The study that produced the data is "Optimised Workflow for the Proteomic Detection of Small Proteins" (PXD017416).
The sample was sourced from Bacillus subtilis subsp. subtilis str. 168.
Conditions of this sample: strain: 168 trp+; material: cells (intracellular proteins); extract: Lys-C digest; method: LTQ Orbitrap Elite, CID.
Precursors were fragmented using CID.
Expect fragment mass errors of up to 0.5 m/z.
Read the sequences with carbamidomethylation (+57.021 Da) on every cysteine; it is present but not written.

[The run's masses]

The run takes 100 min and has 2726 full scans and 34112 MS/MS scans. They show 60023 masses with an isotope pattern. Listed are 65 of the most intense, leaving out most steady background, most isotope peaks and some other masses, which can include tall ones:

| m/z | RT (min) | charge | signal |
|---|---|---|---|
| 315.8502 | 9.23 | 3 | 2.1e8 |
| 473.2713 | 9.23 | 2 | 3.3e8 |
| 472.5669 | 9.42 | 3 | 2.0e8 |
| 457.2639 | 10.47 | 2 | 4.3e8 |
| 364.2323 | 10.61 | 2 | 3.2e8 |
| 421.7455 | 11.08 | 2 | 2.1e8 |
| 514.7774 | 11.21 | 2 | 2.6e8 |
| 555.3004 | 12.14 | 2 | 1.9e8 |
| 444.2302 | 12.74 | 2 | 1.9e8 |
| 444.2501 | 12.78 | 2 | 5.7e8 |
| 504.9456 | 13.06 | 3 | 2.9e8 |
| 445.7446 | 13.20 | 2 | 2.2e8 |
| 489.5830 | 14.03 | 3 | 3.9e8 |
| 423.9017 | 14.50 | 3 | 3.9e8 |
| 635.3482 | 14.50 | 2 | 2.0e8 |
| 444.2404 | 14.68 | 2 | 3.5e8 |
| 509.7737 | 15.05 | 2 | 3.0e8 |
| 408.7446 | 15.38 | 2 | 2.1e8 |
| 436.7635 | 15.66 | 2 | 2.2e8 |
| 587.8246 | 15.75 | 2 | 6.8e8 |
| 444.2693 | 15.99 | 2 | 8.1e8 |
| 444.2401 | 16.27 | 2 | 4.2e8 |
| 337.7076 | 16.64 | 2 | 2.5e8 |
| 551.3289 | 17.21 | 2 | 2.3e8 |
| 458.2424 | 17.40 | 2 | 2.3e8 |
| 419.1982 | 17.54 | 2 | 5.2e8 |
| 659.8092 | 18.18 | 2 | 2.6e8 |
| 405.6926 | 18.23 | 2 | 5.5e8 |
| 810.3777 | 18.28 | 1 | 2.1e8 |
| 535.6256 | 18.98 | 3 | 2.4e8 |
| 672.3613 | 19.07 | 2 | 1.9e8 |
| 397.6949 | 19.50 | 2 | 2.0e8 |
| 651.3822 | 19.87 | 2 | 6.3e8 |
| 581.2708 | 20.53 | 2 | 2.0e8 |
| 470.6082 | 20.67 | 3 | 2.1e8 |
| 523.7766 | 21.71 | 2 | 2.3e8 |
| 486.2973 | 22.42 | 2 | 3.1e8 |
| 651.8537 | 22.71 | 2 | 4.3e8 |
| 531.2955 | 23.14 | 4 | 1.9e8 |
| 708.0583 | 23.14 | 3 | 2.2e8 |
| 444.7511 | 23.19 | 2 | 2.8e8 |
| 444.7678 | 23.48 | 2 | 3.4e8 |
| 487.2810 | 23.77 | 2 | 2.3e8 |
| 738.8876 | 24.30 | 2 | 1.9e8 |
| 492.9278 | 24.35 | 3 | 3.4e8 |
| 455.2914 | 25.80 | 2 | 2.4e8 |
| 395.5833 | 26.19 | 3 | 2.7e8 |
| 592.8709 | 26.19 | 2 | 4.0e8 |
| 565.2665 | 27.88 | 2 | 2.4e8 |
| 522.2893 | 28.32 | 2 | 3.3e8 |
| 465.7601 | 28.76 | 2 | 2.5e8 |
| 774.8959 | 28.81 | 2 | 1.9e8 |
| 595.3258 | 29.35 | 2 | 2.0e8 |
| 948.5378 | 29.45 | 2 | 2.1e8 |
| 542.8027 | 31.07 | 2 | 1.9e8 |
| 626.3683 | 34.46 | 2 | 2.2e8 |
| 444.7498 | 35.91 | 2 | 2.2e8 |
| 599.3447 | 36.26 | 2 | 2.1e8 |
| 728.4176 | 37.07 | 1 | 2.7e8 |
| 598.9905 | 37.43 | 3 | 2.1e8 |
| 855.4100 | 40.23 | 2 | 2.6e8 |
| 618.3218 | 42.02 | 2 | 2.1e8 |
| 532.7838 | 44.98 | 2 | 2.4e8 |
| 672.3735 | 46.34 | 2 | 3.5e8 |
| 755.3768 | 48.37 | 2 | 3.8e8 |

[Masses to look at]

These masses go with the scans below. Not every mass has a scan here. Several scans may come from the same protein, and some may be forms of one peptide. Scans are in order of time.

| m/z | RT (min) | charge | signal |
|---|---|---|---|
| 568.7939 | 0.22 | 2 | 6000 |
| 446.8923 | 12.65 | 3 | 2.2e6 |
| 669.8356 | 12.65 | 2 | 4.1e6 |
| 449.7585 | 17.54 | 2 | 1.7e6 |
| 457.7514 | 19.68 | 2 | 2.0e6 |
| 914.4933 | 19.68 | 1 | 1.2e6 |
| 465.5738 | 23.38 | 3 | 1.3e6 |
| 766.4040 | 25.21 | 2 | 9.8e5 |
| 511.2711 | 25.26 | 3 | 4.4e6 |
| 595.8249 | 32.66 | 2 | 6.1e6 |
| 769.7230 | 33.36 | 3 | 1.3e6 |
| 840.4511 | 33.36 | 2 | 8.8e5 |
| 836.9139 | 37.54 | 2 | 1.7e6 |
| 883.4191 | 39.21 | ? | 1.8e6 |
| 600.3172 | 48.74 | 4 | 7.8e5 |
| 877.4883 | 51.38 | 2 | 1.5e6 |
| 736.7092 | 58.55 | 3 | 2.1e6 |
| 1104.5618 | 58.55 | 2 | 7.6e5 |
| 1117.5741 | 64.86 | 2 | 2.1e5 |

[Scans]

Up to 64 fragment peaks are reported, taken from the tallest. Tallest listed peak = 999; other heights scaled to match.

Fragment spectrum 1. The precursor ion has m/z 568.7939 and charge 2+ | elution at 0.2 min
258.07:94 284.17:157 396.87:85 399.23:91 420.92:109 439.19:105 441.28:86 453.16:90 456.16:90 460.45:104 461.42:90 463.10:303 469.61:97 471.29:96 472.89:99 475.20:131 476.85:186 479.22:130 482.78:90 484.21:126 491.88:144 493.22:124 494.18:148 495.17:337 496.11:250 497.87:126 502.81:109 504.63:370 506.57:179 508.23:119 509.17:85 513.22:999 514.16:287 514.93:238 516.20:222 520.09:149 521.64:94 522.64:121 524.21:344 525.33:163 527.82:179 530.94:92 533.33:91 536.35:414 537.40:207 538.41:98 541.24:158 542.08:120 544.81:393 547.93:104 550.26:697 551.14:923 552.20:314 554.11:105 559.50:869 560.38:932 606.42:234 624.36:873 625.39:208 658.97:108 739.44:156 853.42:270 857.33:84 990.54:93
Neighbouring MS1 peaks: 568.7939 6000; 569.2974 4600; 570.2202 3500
Sequences that fit:
* RAVADPENHK 85%
* none of these 15%
Protein: L-glutamine--4-(methylsulfanyl)-2-oxobutanoate aminotransferase (mtnE, O31665)
Interpreted peaks:
258.07 94 n/a
284.17 157 y2
396.87 85 n/a
399.23 91 n/a
420.92 109 n/a
439.19 105 n/a
441.28 86 n/a
453.16 90 n/a
456.16 90 n/a
460.45 104 n/a
461.42 90 n/a
463.10 303 n/a
469.61 97 n/a
471.29 96 n/a
472.89 99 n/a
475.20 131 n/a
476.85 186 n/a
479.22 130 n/a
482.78 90 n/a
484.21 126 n/a
491.88 144 n/a
493.22 124 n/a
494.18 148 n/a
495.17 337 n/a
496.11 250 n/a
497.87 126 n/a
502.81 109 n/a
504.63 370 n/a
506.57 179 n/a
508.23 119 n/a
509.17 85 n/a
513.22 999 b5
514.16 287 b5 13C
514.93 238 n/a
516.20 222 n/a
520.09 149 n/a
521.64 94 n/a
522.64 121 n/a
524.21 344 n/a
525.33 163 n/a
527.82 179 n/a
530.94 92 n/a
533.33 91 n/a
536.35 414 n/a
537.40 207 n/a
538.41 98 n/a
541.24 158 n/a
542.08 120 n/a
544.81 393 n/a
547.93 104 n/a
550.26 697 n/a
551.14 923 n/a
552.20 314 n/a
554.11 105 n/a
559.50 869 parent-H2O++
560.38 932 n/a
606.42 234 n/a
624.36 873 y5
625.39 208 y5 13C
658.97 108 n/a
739.44 156 y6 or b7
853.42 270 b8
857.33 84 n/a
990.54 93 b9

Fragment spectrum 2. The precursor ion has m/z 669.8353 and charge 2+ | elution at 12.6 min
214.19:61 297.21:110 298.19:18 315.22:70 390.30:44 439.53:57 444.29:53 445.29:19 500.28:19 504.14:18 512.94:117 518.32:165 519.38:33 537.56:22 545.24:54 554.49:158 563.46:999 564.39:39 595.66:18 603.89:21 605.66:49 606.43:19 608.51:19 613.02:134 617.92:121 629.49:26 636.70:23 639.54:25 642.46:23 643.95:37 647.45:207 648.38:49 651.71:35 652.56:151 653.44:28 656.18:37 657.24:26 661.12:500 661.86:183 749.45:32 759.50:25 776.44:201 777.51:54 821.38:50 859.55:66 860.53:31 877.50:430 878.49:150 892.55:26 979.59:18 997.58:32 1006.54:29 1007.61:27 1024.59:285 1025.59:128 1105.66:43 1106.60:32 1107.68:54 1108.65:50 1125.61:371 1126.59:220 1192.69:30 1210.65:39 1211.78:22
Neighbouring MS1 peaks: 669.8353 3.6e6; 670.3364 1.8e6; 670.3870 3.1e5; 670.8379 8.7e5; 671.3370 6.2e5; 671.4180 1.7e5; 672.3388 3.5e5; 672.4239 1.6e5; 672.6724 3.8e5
Sequences that fit:
* NVTFTEEQRSK 99%
Protein: DNA-directed RNA polymerase subunit beta' (rpoC, P37871)
Interpreted peaks:
214.19 61 b2
297.21 110 b3-H2O
298.19 18 n/a
315.22 70 b3
390.30 44 y3
439.53 57 n/a
444.29 53 b4-H2O
445.29 19 n/a
500.28 19 n/a
504.14 18 n/a
512.94 117 y8++
518.32 165 y4
519.38 33 y4 13C
537.56 22 n/a
545.24 54 b5-H2O
554.49 158 y9-H2O++
563.46 999 y9++ or b5
564.39 39 n/a
595.66 18 n/a
603.89 21 n/a
605.66 49 n/a
606.43 19 n/a
608.51 19 n/a
613.02 134 y10++
617.92 121 n/a
629.49 26 y5-H2O
636.70 23 n/a
639.54 25 n/a
642.46 23 n/a
643.95 37 n/a
647.45 207 y5
648.38 49 y5 13C
651.71 35 n/a
652.56 151 n/a
653.44 28 n/a
656.18 37 n/a
657.24 26 n/a
661.12 500 parent-H2O++
661.86 183 n/a
749.45 32 n/a
759.50 25 y6-NH3
776.44 201 y6
777.51 54 y6 13C
821.38 50 b7
859.55 66 y7-H2O
860.53 31 n/a
877.50 430 y7
878.49 150 y7 13C
892.55 26 n/a
979.59 18 n/a
997.58 32 n/a
1006.54 29 y8-H2O
1007.61 27 n/a
1024.59 285 y8
1025.59 128 y8 13C
1105.66 43 b9
1106.60 32 b9 13C
1107.68 54 y9-H2O
1108.65 50 n/a
1125.61 371 y9
1126.59 220 y9 13C
1192.69 30 b10
1210.65 39 n/a
1211.78 22 n/a

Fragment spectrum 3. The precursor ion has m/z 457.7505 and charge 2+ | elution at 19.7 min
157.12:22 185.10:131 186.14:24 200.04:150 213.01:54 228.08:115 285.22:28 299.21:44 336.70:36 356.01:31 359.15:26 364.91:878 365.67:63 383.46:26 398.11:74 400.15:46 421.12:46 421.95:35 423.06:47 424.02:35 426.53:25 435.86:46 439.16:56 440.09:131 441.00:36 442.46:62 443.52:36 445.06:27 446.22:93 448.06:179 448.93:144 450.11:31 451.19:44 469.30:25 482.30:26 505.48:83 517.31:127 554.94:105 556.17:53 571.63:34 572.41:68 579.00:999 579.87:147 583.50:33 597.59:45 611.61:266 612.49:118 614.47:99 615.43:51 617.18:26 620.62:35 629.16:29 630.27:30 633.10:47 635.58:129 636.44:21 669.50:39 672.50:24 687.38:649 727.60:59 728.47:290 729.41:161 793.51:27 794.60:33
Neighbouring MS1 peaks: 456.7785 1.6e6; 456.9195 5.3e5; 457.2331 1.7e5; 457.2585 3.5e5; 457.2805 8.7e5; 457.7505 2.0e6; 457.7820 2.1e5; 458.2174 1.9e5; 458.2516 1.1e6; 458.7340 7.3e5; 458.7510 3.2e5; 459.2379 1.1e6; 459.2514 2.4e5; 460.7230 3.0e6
Sequences that fit:
* NIGLASPDK 98%
Protein: DNA-directed RNA polymerase subunit beta' (rpoC, P37871)
Interpreted peaks:
157.12 22 n/a
185.10 131 n/a
186.14 24 n/a
200.04 150 a2
213.01 54 n/a
228.08 115 b2
285.22 28 b3
299.21 44 n/a
336.70 36 n/a
356.01 31 n/a
359.15 26 y3
364.91 878 n/a
365.67 63 n/a
383.46 26 n/a
398.11 74 n/a
400.15 46 n/a
421.12 46 n/a
421.95 35 n/a
423.06 47 n/a
424.02 35 n/a
426.53 25 n/a
435.86 46 n/a
439.16 56 n/a
440.09 131 n/a
441.00 36 n/a
442.46 62 n/a
443.52 36 n/a
445.06 27 n/a
446.22 93 y4
448.06 179 n/a
448.93 144 n/a
450.11 31 n/a
451.19 44 b5-H2O
469.30 25 b5
482.30 26 n/a
505.48 83 n/a
517.31 127 y5
554.94 105 n/a
556.17 53 n/a
571.63 34 n/a
572.41 68 n/a
579.00 999 n/a
579.87 147 n/a
583.50 33 n/a
597.59 45 n/a
611.61 266 n/a
612.49 118 n/a
614.47 99 n/a
615.43 51 n/a
617.18 26 n/a
620.62 35 n/a
629.16 29 n/a
630.27 30 y6
633.10 47 n/a
635.58 129 n/a
636.44 21 n/a
669.50 39 n/a
672.50 24 n/a
687.38 649 y7
727.60 59 n/a
728.47 290 n/a
729.41 161 n/a
793.51 27 n/a
794.60 33 n/a

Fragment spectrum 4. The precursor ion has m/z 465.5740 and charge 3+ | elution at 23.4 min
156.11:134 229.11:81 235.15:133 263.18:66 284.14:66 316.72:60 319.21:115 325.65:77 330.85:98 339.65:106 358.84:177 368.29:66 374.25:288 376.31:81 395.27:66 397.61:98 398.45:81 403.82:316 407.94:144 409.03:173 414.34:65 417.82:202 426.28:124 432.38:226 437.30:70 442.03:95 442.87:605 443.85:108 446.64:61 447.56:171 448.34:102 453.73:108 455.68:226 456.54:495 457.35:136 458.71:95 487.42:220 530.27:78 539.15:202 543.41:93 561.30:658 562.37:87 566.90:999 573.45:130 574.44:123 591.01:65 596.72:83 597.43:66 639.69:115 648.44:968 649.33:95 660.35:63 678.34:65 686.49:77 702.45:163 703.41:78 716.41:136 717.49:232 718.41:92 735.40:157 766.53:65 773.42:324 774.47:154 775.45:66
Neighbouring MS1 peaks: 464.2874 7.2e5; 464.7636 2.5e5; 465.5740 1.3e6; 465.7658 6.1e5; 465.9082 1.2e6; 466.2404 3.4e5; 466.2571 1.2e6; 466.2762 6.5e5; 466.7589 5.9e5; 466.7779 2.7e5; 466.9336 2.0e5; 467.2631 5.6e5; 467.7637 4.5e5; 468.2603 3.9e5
Sequences that fit:
* VYRMQGVEIGDK 99%
Protein: DNA-directed RNA polymerase subunit beta' (rpoC, P37871)
Interpreted peaks:
156.11 134 n/a
229.11 81 n/a
235.15 133 a2
263.18 66 b2
284.14 66 n/a
316.72 60 n/a
319.21 115 y3
325.65 77 n/a
330.85 98 y6++
339.65 106 n/a
358.84 177 n/a
368.29 66 b6++
374.25 288 n/a
376.31 81 n/a
395.27 66 n/a
397.61 98 n/a
398.45 81 n/a
403.82 316 n/a
407.94 144 n/a
409.03 173 n/a
414.34 65 n/a
417.82 202 b7++
426.28 124 n/a
432.38 226 y4
437.30 70 n/a
442.03 95 n/a
442.87 605 n/a
443.85 108 n/a
446.64 61 n/a
447.56 171 n/a
448.34 102 n/a
453.73 108 n/a
455.68 226 n/a
456.54 495 n/a
457.35 136 n/a
458.71 95 n/a
487.42 220 n/a
530.27 78 n/a
539.15 202 b9++
543.41 93 n/a
561.30 658 y5
562.37 87 y5 13C
566.90 999 y10++
573.45 130 n/a
574.44 123 n/a
591.01 65 n/a
596.72 83 n/a
597.43 66 n/a
639.69 115 n/a
648.44 968 y11++
649.33 95 n/a
660.35 63 n/a
678.34 65 b5
686.49 77 n/a
702.45 163 n/a
703.41 78 n/a
716.41 136 n/a
717.49 232 y7
718.41 92 y7 13C
735.40 157 b6
766.53 65 n/a
773.42 324 n/a
774.47 154 n/a
775.45 66 n/a

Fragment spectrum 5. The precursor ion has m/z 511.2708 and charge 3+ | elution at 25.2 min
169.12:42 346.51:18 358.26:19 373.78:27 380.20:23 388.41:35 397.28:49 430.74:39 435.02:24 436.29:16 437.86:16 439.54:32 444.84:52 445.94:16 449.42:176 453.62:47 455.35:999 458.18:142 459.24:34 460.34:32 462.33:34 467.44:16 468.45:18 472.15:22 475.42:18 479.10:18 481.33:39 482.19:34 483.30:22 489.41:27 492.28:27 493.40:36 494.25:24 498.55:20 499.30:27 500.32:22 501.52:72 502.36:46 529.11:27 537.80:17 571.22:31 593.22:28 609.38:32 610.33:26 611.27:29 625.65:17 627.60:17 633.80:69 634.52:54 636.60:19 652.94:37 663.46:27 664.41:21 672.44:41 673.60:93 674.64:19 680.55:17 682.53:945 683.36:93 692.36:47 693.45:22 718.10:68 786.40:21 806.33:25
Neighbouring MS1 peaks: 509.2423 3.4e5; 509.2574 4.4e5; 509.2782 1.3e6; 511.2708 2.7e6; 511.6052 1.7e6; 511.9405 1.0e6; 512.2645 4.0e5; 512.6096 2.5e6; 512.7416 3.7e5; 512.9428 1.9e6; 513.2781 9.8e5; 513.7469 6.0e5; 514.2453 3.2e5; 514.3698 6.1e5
Sequences that fit:
* PAPPFVHNTLPGRE 99%
Protein: Manganese catalase (ydbD, P80878)
Interpreted peaks:
169.12 42 b2
346.51 18 n/a
358.26 19 n/a
373.78 27 n/a
380.20 23 n/a
388.41 35 n/a
397.28 49 n/a
430.74 39 n/a
435.02 24 n/a
436.29 16 n/a
437.86 16 n/a
439.54 32 n/a
444.84 52 n/a
445.94 16 n/a
449.42 176 y12-H2O+++
453.62 47 n/a
455.35 999 y12+++
458.18 142 y4
459.24 34 y4 13C
460.34 32 n/a
462.33 34 n/a
467.44 16 n/a
468.45 18 n/a
472.15 22 n/a
475.42 18 n/a
479.10 18 n/a
481.33 39 n/a
482.19 34 n/a
483.30 22 n/a
489.41 27 n/a
492.28 27 b5-H2O
493.40 36 n/a
494.25 24 n/a
498.55 20 n/a
499.30 27 n/a
500.32 22 n/a
501.52 72 n/a
502.36 46 n/a
529.11 27 n/a
537.80 17 n/a
571.22 31 y5
593.22 28 n/a
609.38 32 b6
610.33 26 n/a
611.27 29 n/a
625.65 17 n/a
627.60 17 n/a
633.80 69 n/a
634.52 54 n/a
636.60 19 n/a
652.94 37 n/a
663.46 27 n/a
664.41 21 n/a
672.44 41 y6
673.60 93 y12-H2O++
674.64 19 n/a
680.55 17 n/a
682.53 945 y12++
683.36 93 n/a
692.36 47 n/a
693.45 22 n/a
718.10 68 n/a
786.40 21 y7
806.33 25 n/a

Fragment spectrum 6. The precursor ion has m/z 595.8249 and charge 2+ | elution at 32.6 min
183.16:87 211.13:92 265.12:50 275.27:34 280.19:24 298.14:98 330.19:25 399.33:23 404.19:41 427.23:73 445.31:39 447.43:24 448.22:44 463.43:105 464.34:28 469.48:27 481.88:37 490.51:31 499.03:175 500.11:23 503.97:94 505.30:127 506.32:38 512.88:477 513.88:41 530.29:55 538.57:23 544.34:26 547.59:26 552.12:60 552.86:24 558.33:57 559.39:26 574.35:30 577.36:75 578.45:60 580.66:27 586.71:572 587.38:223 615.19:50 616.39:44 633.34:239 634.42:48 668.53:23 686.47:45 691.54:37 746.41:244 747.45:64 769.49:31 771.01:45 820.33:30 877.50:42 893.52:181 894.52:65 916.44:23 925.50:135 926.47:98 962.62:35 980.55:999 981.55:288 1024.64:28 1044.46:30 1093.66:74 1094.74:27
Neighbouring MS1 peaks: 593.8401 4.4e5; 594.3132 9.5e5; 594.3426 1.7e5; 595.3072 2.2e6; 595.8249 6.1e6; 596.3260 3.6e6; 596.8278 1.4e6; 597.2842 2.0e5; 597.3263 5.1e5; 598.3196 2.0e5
Sequences that fit:
* PLSFLQTEGAK 99%
Protein: L-glutamine--4-(methylsulfanyl)-2-oxobutanoate aminotransferase (mtnE, O31665)
Interpreted peaks:
183.16 87 a2
211.13 92 b2
265.12 50 n/a
275.27 34 y3
280.19 24 b3-H2O
298.14 98 b3
330.19 25 n/a
399.33 23 n/a
404.19 41 y4
427.23 73 b4-H2O
445.31 39 b4
447.43 24 n/a
448.22 44 n/a
463.43 105 n/a
464.34 28 n/a
469.48 27 n/a
481.88 37 n/a
490.51 31 n/a
499.03 175 n/a
500.11 23 n/a
503.97 94 n/a
505.30 127 y5
506.32 38 y5 13C
512.88 477 n/a
513.88 41 n/a
530.29 55 n/a
538.57 23 n/a
544.34 26 n/a
547.59 26 n/a
552.12 60 n/a
552.86 24 n/a
558.33 57 b5
559.39 26 b5 13C
574.35 30 n/a
577.36 75 n/a
578.45 60 n/a
580.66 27 n/a
586.71 572 parent-H2O++
587.38 223 n/a
615.19 50 n/a
616.39 44 n/a
633.34 239 y6
634.42 48 y6 13C
668.53 23 n/a
686.47 45 b6
691.54 37 n/a
746.41 244 y7
747.45 64 y7 13C
769.49 31 b7-H2O
771.01 45 n/a
820.33 30 n/a
877.50 42 n/a
893.52 181 y8
894.52 65 y8 13C
916.44 23 b8
925.50 135 n/a
926.47 98 n/a
962.62 35 n/a
980.55 999 y9
981.55 288 y9 13C
1024.64 28 n/a
1044.46 30 b10
1093.66 74 y10
1094.74 27 y10 13C

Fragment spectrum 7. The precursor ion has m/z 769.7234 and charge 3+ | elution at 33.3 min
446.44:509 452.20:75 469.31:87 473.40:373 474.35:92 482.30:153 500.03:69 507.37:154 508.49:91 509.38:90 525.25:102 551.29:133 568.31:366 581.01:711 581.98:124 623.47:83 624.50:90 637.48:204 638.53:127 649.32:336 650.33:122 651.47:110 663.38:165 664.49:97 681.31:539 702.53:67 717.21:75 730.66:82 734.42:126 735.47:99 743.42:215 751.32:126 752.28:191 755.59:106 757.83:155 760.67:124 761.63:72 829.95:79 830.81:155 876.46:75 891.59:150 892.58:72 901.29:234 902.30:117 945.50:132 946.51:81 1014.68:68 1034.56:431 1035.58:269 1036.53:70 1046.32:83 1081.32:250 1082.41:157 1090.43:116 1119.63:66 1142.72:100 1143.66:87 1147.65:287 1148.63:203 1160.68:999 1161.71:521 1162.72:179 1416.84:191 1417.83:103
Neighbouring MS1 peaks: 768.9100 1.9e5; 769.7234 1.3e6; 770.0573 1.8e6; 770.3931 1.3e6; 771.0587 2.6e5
Sequences that fit:
* RFETDLNSAIPGDIRDTSTAK 90%
Protein: Beta-lactamase (penP, P39824)
Interpreted peaks:
446.44 509 y8++
452.20 75 n/a
469.31 87 n/a
473.40 373 n/a
474.35 92 n/a
482.30 153 b8++
500.03 69 n/a
507.37 154 y5
508.49 91 n/a
509.38 90 n/a
525.25 102 n/a
551.29 133 n/a
568.31 366 n/a
581.01 711 y11++
581.98 124 n/a
623.47 83 n/a
624.50 90 n/a
637.48 204 y12++
638.53 127 n/a
649.32 336 b5
650.33 122 b5 13C
651.47 110 n/a
663.38 165 n/a
664.49 97 n/a
681.31 539 n/a
702.53 67 n/a
717.21 75 n/a
730.66 82 n/a
734.42 126 a6
735.47 99 n/a
743.42 215 n/a
751.32 126 n/a
752.28 191 n/a
755.59 106 n/a
757.83 155 n/a
760.67 124 n/a
761.63 72 n/a
829.95 79 y16++
830.81 155 n/a
876.46 75 b7
891.59 150 y8
892.58 72 y8 13C
901.29 234 b16++
902.30 117 n/a
945.50 132 b8-H2O
946.51 81 n/a
1014.68 68 n/a
1034.56 431 b9
1035.58 269 b9 13C
1036.53 70 n/a
1046.32 83 n/a
1081.32 250 b20++
1082.41 157 n/a
1090.43 116 n/a
1119.63 66 a10
1142.72 100 n/a
1143.66 87 n/a
1147.65 287 b10
1148.63 203 b10 13C
1160.68 999 y11
1161.71 521 y11 13C
1162.72 179 n/a
1416.84 191 b13
1417.83 103 b13 13C

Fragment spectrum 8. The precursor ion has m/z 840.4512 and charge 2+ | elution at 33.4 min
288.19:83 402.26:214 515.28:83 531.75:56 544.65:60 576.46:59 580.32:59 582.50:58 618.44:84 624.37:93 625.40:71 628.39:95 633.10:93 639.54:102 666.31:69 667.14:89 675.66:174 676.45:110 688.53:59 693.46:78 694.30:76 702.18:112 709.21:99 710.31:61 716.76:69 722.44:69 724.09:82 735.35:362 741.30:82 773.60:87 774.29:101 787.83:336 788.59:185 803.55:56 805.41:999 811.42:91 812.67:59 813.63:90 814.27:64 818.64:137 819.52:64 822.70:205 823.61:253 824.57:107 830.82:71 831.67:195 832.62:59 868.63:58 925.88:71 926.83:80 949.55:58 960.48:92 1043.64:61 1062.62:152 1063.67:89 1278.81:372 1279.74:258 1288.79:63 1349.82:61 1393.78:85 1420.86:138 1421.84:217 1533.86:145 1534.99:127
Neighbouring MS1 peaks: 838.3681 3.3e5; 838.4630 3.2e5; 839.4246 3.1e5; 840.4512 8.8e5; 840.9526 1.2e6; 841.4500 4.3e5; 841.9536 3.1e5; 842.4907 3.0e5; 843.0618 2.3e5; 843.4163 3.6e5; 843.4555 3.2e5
Sequences that fit:
* SFQETTRVLTDAAIK 99%
Protein: DNA-directed RNA polymerase subunit beta' (rpoC, P37871)
Interpreted peaks:
288.19 83 n/a
402.26 214 y4
515.28 83 n/a
531.75 56 n/a
544.65 60 y10++
576.46 59 b5-NH3
580.32 59 n/a
582.50 58 b10++
618.44 84 y6
624.37 93 n/a
625.40 71 n/a
628.39 95 n/a
633.10 93 n/a
639.54 102 n/a
666.31 69 a6
667.14 89 n/a
675.66 174 b12++
676.45 110 n/a
688.53 59 n/a
693.46 78 n/a
694.30 76 n/a
702.18 112 n/a
709.21 99 n/a
710.31 61 n/a
716.76 69 n/a
722.44 69 n/a
724.09 82 n/a
735.35 362 n/a
741.30 82 n/a
773.60 87 n/a
774.29 101 n/a
787.83 336 n/a
788.59 185 n/a
803.55 56 n/a
805.41 999 n/a
811.42 91 n/a
812.67 59 y8-H2O
813.63 90 n/a
814.27 64 n/a
818.64 137 n/a
819.52 64 n/a
822.70 205 n/a
823.61 253 n/a
824.57 107 n/a
830.82 71 n/a
831.67 195 parent-H2O++
832.62 59 n/a
868.63 58 n/a
925.88 71 n/a
926.83 80 n/a
949.55 58 b8
960.48 92 n/a
1043.64 61 n/a
1062.62 152 b9
1063.67 89 b9 13C
1278.81 372 b11
1279.74 258 b11 13C
1288.79 63 n/a
1349.82 61 b12
1393.78 85 n/a
1420.86 138 b13
1421.84 217 n/a
1533.86 145 b14
1534.99 127 b14 13C

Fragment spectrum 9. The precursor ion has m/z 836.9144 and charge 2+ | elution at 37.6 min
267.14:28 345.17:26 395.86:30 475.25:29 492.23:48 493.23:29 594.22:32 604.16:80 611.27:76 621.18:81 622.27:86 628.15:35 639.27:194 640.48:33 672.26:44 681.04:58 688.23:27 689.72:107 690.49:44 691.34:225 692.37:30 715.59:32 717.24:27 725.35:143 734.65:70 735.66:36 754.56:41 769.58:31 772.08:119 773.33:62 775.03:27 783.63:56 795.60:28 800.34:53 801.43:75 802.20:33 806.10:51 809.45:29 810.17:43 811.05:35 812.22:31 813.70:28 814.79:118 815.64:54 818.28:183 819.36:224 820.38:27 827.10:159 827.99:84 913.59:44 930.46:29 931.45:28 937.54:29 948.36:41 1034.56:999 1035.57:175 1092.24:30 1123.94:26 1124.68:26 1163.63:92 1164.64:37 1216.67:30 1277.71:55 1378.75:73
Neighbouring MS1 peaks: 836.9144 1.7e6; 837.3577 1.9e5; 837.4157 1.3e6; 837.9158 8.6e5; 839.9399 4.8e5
Sequences that fit:
* FFTNEPVINYETAK 99%
Protein: Glutamate-1-semialdehyde 2,1-aminomutase (hemL, P30949)
Interpreted peaks:
267.14 28 a2
345.17 26 n/a
395.86 30 n/a
475.25 29 n/a
492.23 48 b4-H2O
493.23 29 n/a
594.22 32 y5-NH3
604.16 80 n/a
611.27 76 n/a
621.18 81 b5-H2O
622.27 86 b5-NH3
628.15 35 n/a
639.27 194 b5
640.48 33 n/a
672.26 44 n/a
681.04 58 n/a
688.23 27 n/a
689.72 107 y12++
690.49 44 n/a
691.34 225 n/a
692.37 30 n/a
715.59 32 n/a
717.24 27 n/a
725.35 143 y6
734.65 70 n/a
735.66 36 n/a
754.56 41 n/a
769.58 31 n/a
772.08 119 n/a
773.33 62 n/a
775.03 27 n/a
783.63 56 n/a
795.60 28 n/a
800.34 53 n/a
801.43 75 n/a
802.20 33 n/a
806.10 51 n/a
809.45 29 n/a
810.17 43 n/a
811.05 35 n/a
812.22 31 n/a
813.70 28 n/a
814.79 118 n/a
815.64 54 n/a
818.28 183 b7-NH3
819.36 224 n/a
820.38 27 n/a
827.10 159 n/a
827.99 84 n/a
913.59 44 n/a
930.46 29 b8-H2O
931.45 28 n/a
937.54 29 y8
948.36 41 b8
1034.56 999 y9
1035.57 175 y9 13C
1092.24 30 n/a
1123.94 26 n/a
1124.68 26 n/a
1163.63 92 y10
1164.64 37 y10 13C
1216.67 30 n/a
1277.71 55 y11
1378.75 73 y12

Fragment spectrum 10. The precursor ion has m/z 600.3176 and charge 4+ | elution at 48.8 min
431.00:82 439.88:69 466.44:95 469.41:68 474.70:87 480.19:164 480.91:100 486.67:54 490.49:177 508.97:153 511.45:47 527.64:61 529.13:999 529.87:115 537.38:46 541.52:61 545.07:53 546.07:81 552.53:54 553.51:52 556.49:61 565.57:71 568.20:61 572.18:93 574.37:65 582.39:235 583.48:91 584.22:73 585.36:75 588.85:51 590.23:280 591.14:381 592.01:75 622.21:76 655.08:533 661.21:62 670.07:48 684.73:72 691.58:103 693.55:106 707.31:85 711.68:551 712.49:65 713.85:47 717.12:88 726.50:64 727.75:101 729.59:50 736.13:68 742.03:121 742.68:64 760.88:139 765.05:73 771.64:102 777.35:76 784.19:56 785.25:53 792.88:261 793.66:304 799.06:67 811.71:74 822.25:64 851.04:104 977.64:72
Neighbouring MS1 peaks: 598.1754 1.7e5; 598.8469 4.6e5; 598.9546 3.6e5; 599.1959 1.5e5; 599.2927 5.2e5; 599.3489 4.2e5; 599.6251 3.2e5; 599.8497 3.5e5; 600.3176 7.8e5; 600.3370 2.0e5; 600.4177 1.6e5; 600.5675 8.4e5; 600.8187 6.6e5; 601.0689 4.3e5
Sequences that fit:
* SSFREGLTVLEYFISTHGARK 99%
Protein: DNA-directed RNA polymerase subunit beta' (rpoC, P37871)
Interpreted peaks:
431.00 82 n/a
439.88 69 n/a
466.44 95 n/a
469.41 68 n/a
474.70 87 y12+++
480.19 164 n/a
480.91 100 n/a
486.67 54 n/a
490.49 177 n/a
508.97 153 y9++
511.45 47 n/a
527.64 61 n/a
529.13 999 n/a
529.87 115 n/a
537.38 46 n/a
541.52 61 n/a
545.07 53 n/a
546.07 81 b10++
552.53 54 n/a
553.51 52 n/a
556.49 61 n/a
565.57 71 n/a
568.20 61 y5
572.18 93 n/a
574.37 65 n/a
582.39 235 n/a
583.48 91 n/a
584.22 73 n/a
585.36 75 n/a
588.85 51 n/a
590.23 280 y10++ or b5-NH3
591.14 381 n/a
592.01 75 n/a
622.21 76 n/a
655.08 533 y11++
661.21 62 n/a
670.07 48 n/a
684.73 72 n/a
691.58 103 n/a
693.55 106 n/a
707.31 85 n/a
711.68 551 y12++
712.49 65 n/a
713.85 47 n/a
717.12 88 n/a
726.50 64 n/a
727.75 101 n/a
729.59 50 n/a
736.13 68 n/a
742.03 121 n/a
742.68 64 n/a
760.88 139 y13++
765.05 73 n/a
771.64 102 n/a
777.35 76 b7
784.19 56 n/a
785.25 53 n/a
792.88 261 n/a
793.66 304 n/a
799.06 67 n/a
811.71 74 n/a
822.25 64 n/a
851.04 104 n/a
977.64 72 b9

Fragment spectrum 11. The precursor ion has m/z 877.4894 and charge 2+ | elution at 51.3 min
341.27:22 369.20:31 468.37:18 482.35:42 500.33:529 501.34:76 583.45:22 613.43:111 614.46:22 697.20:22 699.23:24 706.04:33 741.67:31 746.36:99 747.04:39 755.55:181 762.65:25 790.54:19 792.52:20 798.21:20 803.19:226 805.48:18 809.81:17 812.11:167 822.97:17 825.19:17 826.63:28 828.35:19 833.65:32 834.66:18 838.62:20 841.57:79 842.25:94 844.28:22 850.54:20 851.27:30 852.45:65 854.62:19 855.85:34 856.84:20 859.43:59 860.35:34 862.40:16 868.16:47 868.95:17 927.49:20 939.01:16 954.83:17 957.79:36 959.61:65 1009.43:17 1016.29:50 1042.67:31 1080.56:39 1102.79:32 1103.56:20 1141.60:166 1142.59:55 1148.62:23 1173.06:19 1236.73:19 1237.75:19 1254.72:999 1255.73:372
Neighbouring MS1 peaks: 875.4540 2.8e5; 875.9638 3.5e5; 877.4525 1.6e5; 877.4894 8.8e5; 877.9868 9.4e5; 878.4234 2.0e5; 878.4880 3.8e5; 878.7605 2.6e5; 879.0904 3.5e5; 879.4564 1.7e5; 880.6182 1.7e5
Sequences that fit:
* VRVIDAGDTDVLPGTLL 99%
Protein: DNA-directed RNA polymerase subunit beta' (rpoC, P37871)
Interpreted peaks:
341.27 22 n/a
369.20 31 n/a
468.37 18 n/a
482.35 42 y5-H2O
500.33 529 y5
501.34 76 y5 13C
583.45 22 b5
613.43 111 y6
614.46 22 y6 13C
697.20 22 n/a
699.23 24 n/a
706.04 33 n/a
741.67 31 n/a
746.36 99 b15-H2O++
747.04 39 n/a
755.55 181 b15++
762.65 25 n/a
790.54 19 n/a
792.52 20 n/a
798.21 20 n/a
803.19 226 b16-H2O++
805.48 18 n/a
809.81 17 n/a
812.11 167 b16++
822.97 17 n/a
825.19 17 n/a
826.63 28 b8
828.35 19 n/a
833.65 32 n/a
834.66 18 n/a
838.62 20 n/a
841.57 79 n/a
842.25 94 n/a
844.28 22 n/a
850.54 20 n/a
851.27 30 n/a
852.45 65 n/a
854.62 19 n/a
855.85 34 n/a
856.84 20 n/a
859.43 59 n/a
860.35 34 n/a
862.40 16 n/a
868.16 47 n/a
868.95 17 n/a
927.49 20 b9
939.01 16 n/a
954.83 17 n/a
957.79 36 n/a
959.61 65 n/a
1009.43 17 n/a
1016.29 50 n/a
1042.67 31 b10
1080.56 39 n/a
1102.79 32 n/a
1103.56 20 n/a
1141.60 166 b11
1142.59 55 b11 13C
1148.62 23 n/a
1173.06 19 n/a
1236.73 19 n/a
1237.75 19 n/a
1254.72 999 b12
1255.73 372 b12 13C

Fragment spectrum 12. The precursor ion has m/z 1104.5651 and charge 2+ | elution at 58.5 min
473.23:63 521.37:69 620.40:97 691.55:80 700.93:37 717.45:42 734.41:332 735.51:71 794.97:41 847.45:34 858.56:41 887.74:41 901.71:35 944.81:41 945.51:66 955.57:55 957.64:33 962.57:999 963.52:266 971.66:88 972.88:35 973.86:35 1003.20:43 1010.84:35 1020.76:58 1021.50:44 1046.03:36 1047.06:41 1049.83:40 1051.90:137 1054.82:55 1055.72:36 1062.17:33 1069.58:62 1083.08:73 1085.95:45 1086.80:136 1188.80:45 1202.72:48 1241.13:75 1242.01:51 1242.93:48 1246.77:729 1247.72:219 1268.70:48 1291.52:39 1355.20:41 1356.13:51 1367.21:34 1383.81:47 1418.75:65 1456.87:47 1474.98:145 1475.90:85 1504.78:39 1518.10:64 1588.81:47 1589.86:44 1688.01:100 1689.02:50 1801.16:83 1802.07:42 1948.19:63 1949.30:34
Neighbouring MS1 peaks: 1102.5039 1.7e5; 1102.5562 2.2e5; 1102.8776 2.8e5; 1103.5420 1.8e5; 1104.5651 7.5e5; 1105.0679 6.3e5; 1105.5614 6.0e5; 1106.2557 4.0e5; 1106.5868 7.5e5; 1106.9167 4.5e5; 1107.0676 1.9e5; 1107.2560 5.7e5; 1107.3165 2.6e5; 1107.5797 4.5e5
Sequences that fit:
* REYGIDLDPETEVAVLFGGK 99%
Protein: L-glutamine--4-(methylsulfanyl)-2-oxobutanoate aminotransferase (mtnE, O31665)
Interpreted peaks:
473.23 63 n/a
521.37 69 y5
620.40 97 y6
691.55 80 y7
700.93 37 n/a
717.45 42 b6-NH3
734.41 332 b6
735.51 71 b6 13C
794.97 41 n/a
847.45 34 b7
858.56 41 n/a
887.74 41 n/a
901.71 35 y9-H2O
944.81 41 n/a
945.51 66 b8-NH3
955.57 55 n/a
957.64 33 n/a
962.57 999 b8
963.52 266 b8 13C
971.66 88 n/a
972.88 35 n/a
973.86 35 n/a
1003.20 43 n/a
1010.84 35 n/a
1020.76 58 y10
1021.50 44 n/a
1046.03 36 n/a
1047.06 41 n/a
1049.83 40 n/a
1051.90 137 n/a
1054.82 55 n/a
1055.72 36 n/a
1062.17 33 n/a
1069.58 62 n/a
1083.08 73 n/a
1085.95 45 n/a
1086.80 136 n/a
1188.80 45 b10
1202.72 48 n/a
1241.13 75 n/a
1242.01 51 n/a
1242.93 48 n/a
1246.77 729 y12
1247.72 219 y12 13C
1268.70 48 n/a
1291.52 39 n/a
1355.20 41 n/a
1356.13 51 n/a
1367.21 34 n/a
1383.81 47 n/a
1418.75 65 b12
1456.87 47 y14-H2O
1474.98 145 y14
1475.90 85 y14 13C
1504.78 39 n/a
1518.10 64 n/a
1588.81 47 b14
1589.86 44 n/a
1688.01 100 b15
1689.02 50 b15 13C
1801.16 83 b16
1802.07 42 b16 13C
1948.19 63 b17
1949.30 34 b17 13C

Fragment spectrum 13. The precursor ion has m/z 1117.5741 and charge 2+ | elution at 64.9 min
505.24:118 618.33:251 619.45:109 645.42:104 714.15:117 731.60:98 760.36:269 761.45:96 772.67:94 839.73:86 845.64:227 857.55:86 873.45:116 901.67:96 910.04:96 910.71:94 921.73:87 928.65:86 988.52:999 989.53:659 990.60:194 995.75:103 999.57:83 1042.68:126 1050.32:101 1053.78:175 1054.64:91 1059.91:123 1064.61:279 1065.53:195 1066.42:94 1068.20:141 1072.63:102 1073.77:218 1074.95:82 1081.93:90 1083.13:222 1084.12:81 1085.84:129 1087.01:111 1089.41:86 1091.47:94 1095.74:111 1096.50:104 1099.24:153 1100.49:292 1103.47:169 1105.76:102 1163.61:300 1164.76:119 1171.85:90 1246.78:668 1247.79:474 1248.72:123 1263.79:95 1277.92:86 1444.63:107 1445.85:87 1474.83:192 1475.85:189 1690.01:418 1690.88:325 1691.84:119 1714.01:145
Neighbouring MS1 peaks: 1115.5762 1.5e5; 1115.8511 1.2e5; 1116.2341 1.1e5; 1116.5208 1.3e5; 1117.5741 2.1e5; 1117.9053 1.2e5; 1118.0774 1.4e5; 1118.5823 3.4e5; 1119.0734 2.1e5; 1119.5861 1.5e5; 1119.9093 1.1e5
Sequences that fit:
* (+26)-REYGIDLDPETEVAVLFGGK 30%
* none of these 70%
Protein: L-glutamine--4-(methylsulfanyl)-2-oxobutanoate aminotransferase (mtnE, O31665), if the peptide is right
Interpreted peaks:
505.24 118 n/a
618.33 251 n/a
619.45 109 n/a
645.42 104 b5
714.15 117 n/a
731.60 98 n/a
760.36 269 b6
761.45 96 b6 13C
772.67 94 b13++ or y8-H2O
839.73 86 n/a
845.64 227 a7
857.55 86 n/a
873.45 116 b7
901.67 96 y9-H2O
910.04 96 n/a
910.71 94 n/a
921.73 87 n/a
928.65 86 n/a
988.52 999 b8
989.53 659 b8 13C
990.60 194 n/a
995.75 103 n/a
999.57 83 n/a
1042.68 126 n/a
1050.32 101 n/a
1053.78 175 n/a
1054.64 91 n/a
1059.91 123 n/a
1064.61 279 n/a
1065.53 195 n/a
1066.42 94 n/a
1068.20 141 n/a
1072.63 102 n/a
1073.77 218 n/a
1074.95 82 n/a
1081.93 90 n/a
1083.13 222 n/a
1084.12 81 n/a
1085.84 129 b9
1087.01 111 b9 13C
1089.41 86 n/a
1091.47 94 n/a
1095.74 111 n/a
1096.50 104 n/a
1099.24 153 n/a
1100.49 292 n/a
1103.47 169 n/a
1105.76 102 n/a
1163.61 300 n/a
1164.76 119 n/a
1171.85 90 n/a
1246.78 668 y12
1247.79 474 y12 13C
1248.72 123 n/a
1263.79 95 n/a
1277.92 86 n/a
1444.63 107 b12
1445.85 87 n/a
1474.83 192 y14
1475.85 189 y14 13C
1690.01 418 n/a
1690.88 325 n/a
1691.84 119 n/a
1714.01 145 b15

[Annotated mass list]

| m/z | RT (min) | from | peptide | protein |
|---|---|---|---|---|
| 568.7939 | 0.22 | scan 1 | RAVADPENHK | mtnE |
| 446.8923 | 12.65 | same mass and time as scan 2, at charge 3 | NVTFTEEQRSK | rpoC |
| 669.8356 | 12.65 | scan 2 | NVTFTEEQRSK | rpoC |
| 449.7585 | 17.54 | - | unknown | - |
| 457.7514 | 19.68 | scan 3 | NIGLASPDK | rpoC |
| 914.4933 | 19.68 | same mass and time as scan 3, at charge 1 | NIGLASPDK | rpoC |
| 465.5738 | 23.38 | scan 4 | VYRMQGVEIGDK | rpoC |
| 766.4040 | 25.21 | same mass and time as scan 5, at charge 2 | PAPPFVHNTLPGRE | ydbD |
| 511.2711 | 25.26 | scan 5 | PAPPFVHNTLPGRE | ydbD |
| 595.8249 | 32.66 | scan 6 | PLSFLQTEGAK | mtnE |
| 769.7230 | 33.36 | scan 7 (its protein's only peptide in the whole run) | RFETDLNSAIPGDIRDTSTAK | penP (rests on one peptide) |
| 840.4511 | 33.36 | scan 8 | SFQETTRVLTDAAIK | rpoC |
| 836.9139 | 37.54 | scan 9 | FFTNEPVINYETAK | hemL |
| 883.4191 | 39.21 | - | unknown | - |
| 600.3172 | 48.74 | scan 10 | SSFREGLTVLEYFISTHGARK | rpoC |
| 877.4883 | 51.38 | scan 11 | VRVIDAGDTDVLPGTLL | rpoC |
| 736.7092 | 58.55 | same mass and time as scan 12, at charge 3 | REYGIDLDPETEVAVLFGGK | mtnE |
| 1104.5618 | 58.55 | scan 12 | REYGIDLDPETEVAVLFGGK | mtnE |
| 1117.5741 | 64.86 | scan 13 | (+26)-REYGIDLDPETEVAVLFGGK (only a guess) | mtnE, if the peptide is right |

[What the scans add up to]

- Scans 1, 6 and 12: 3 peptides of L-glutamine--4-(methylsulfanyl)-2-oxobutanoate aminotransferase (mtnE, O31665). These scans cover residues 56-65, 85-104 and 219-229 of its 398 residues. Scan 13 may belong here too.
- Scans 2, 3, 4, 8, 10 and 11: 6 peptides of DNA-directed RNA polymerase subunit beta' (rpoC, P37871). These scans cover residues 11-19, 546-556, 765-785, 1054-1065, 1078-1094 and 1138-1152 of its 1199 residues.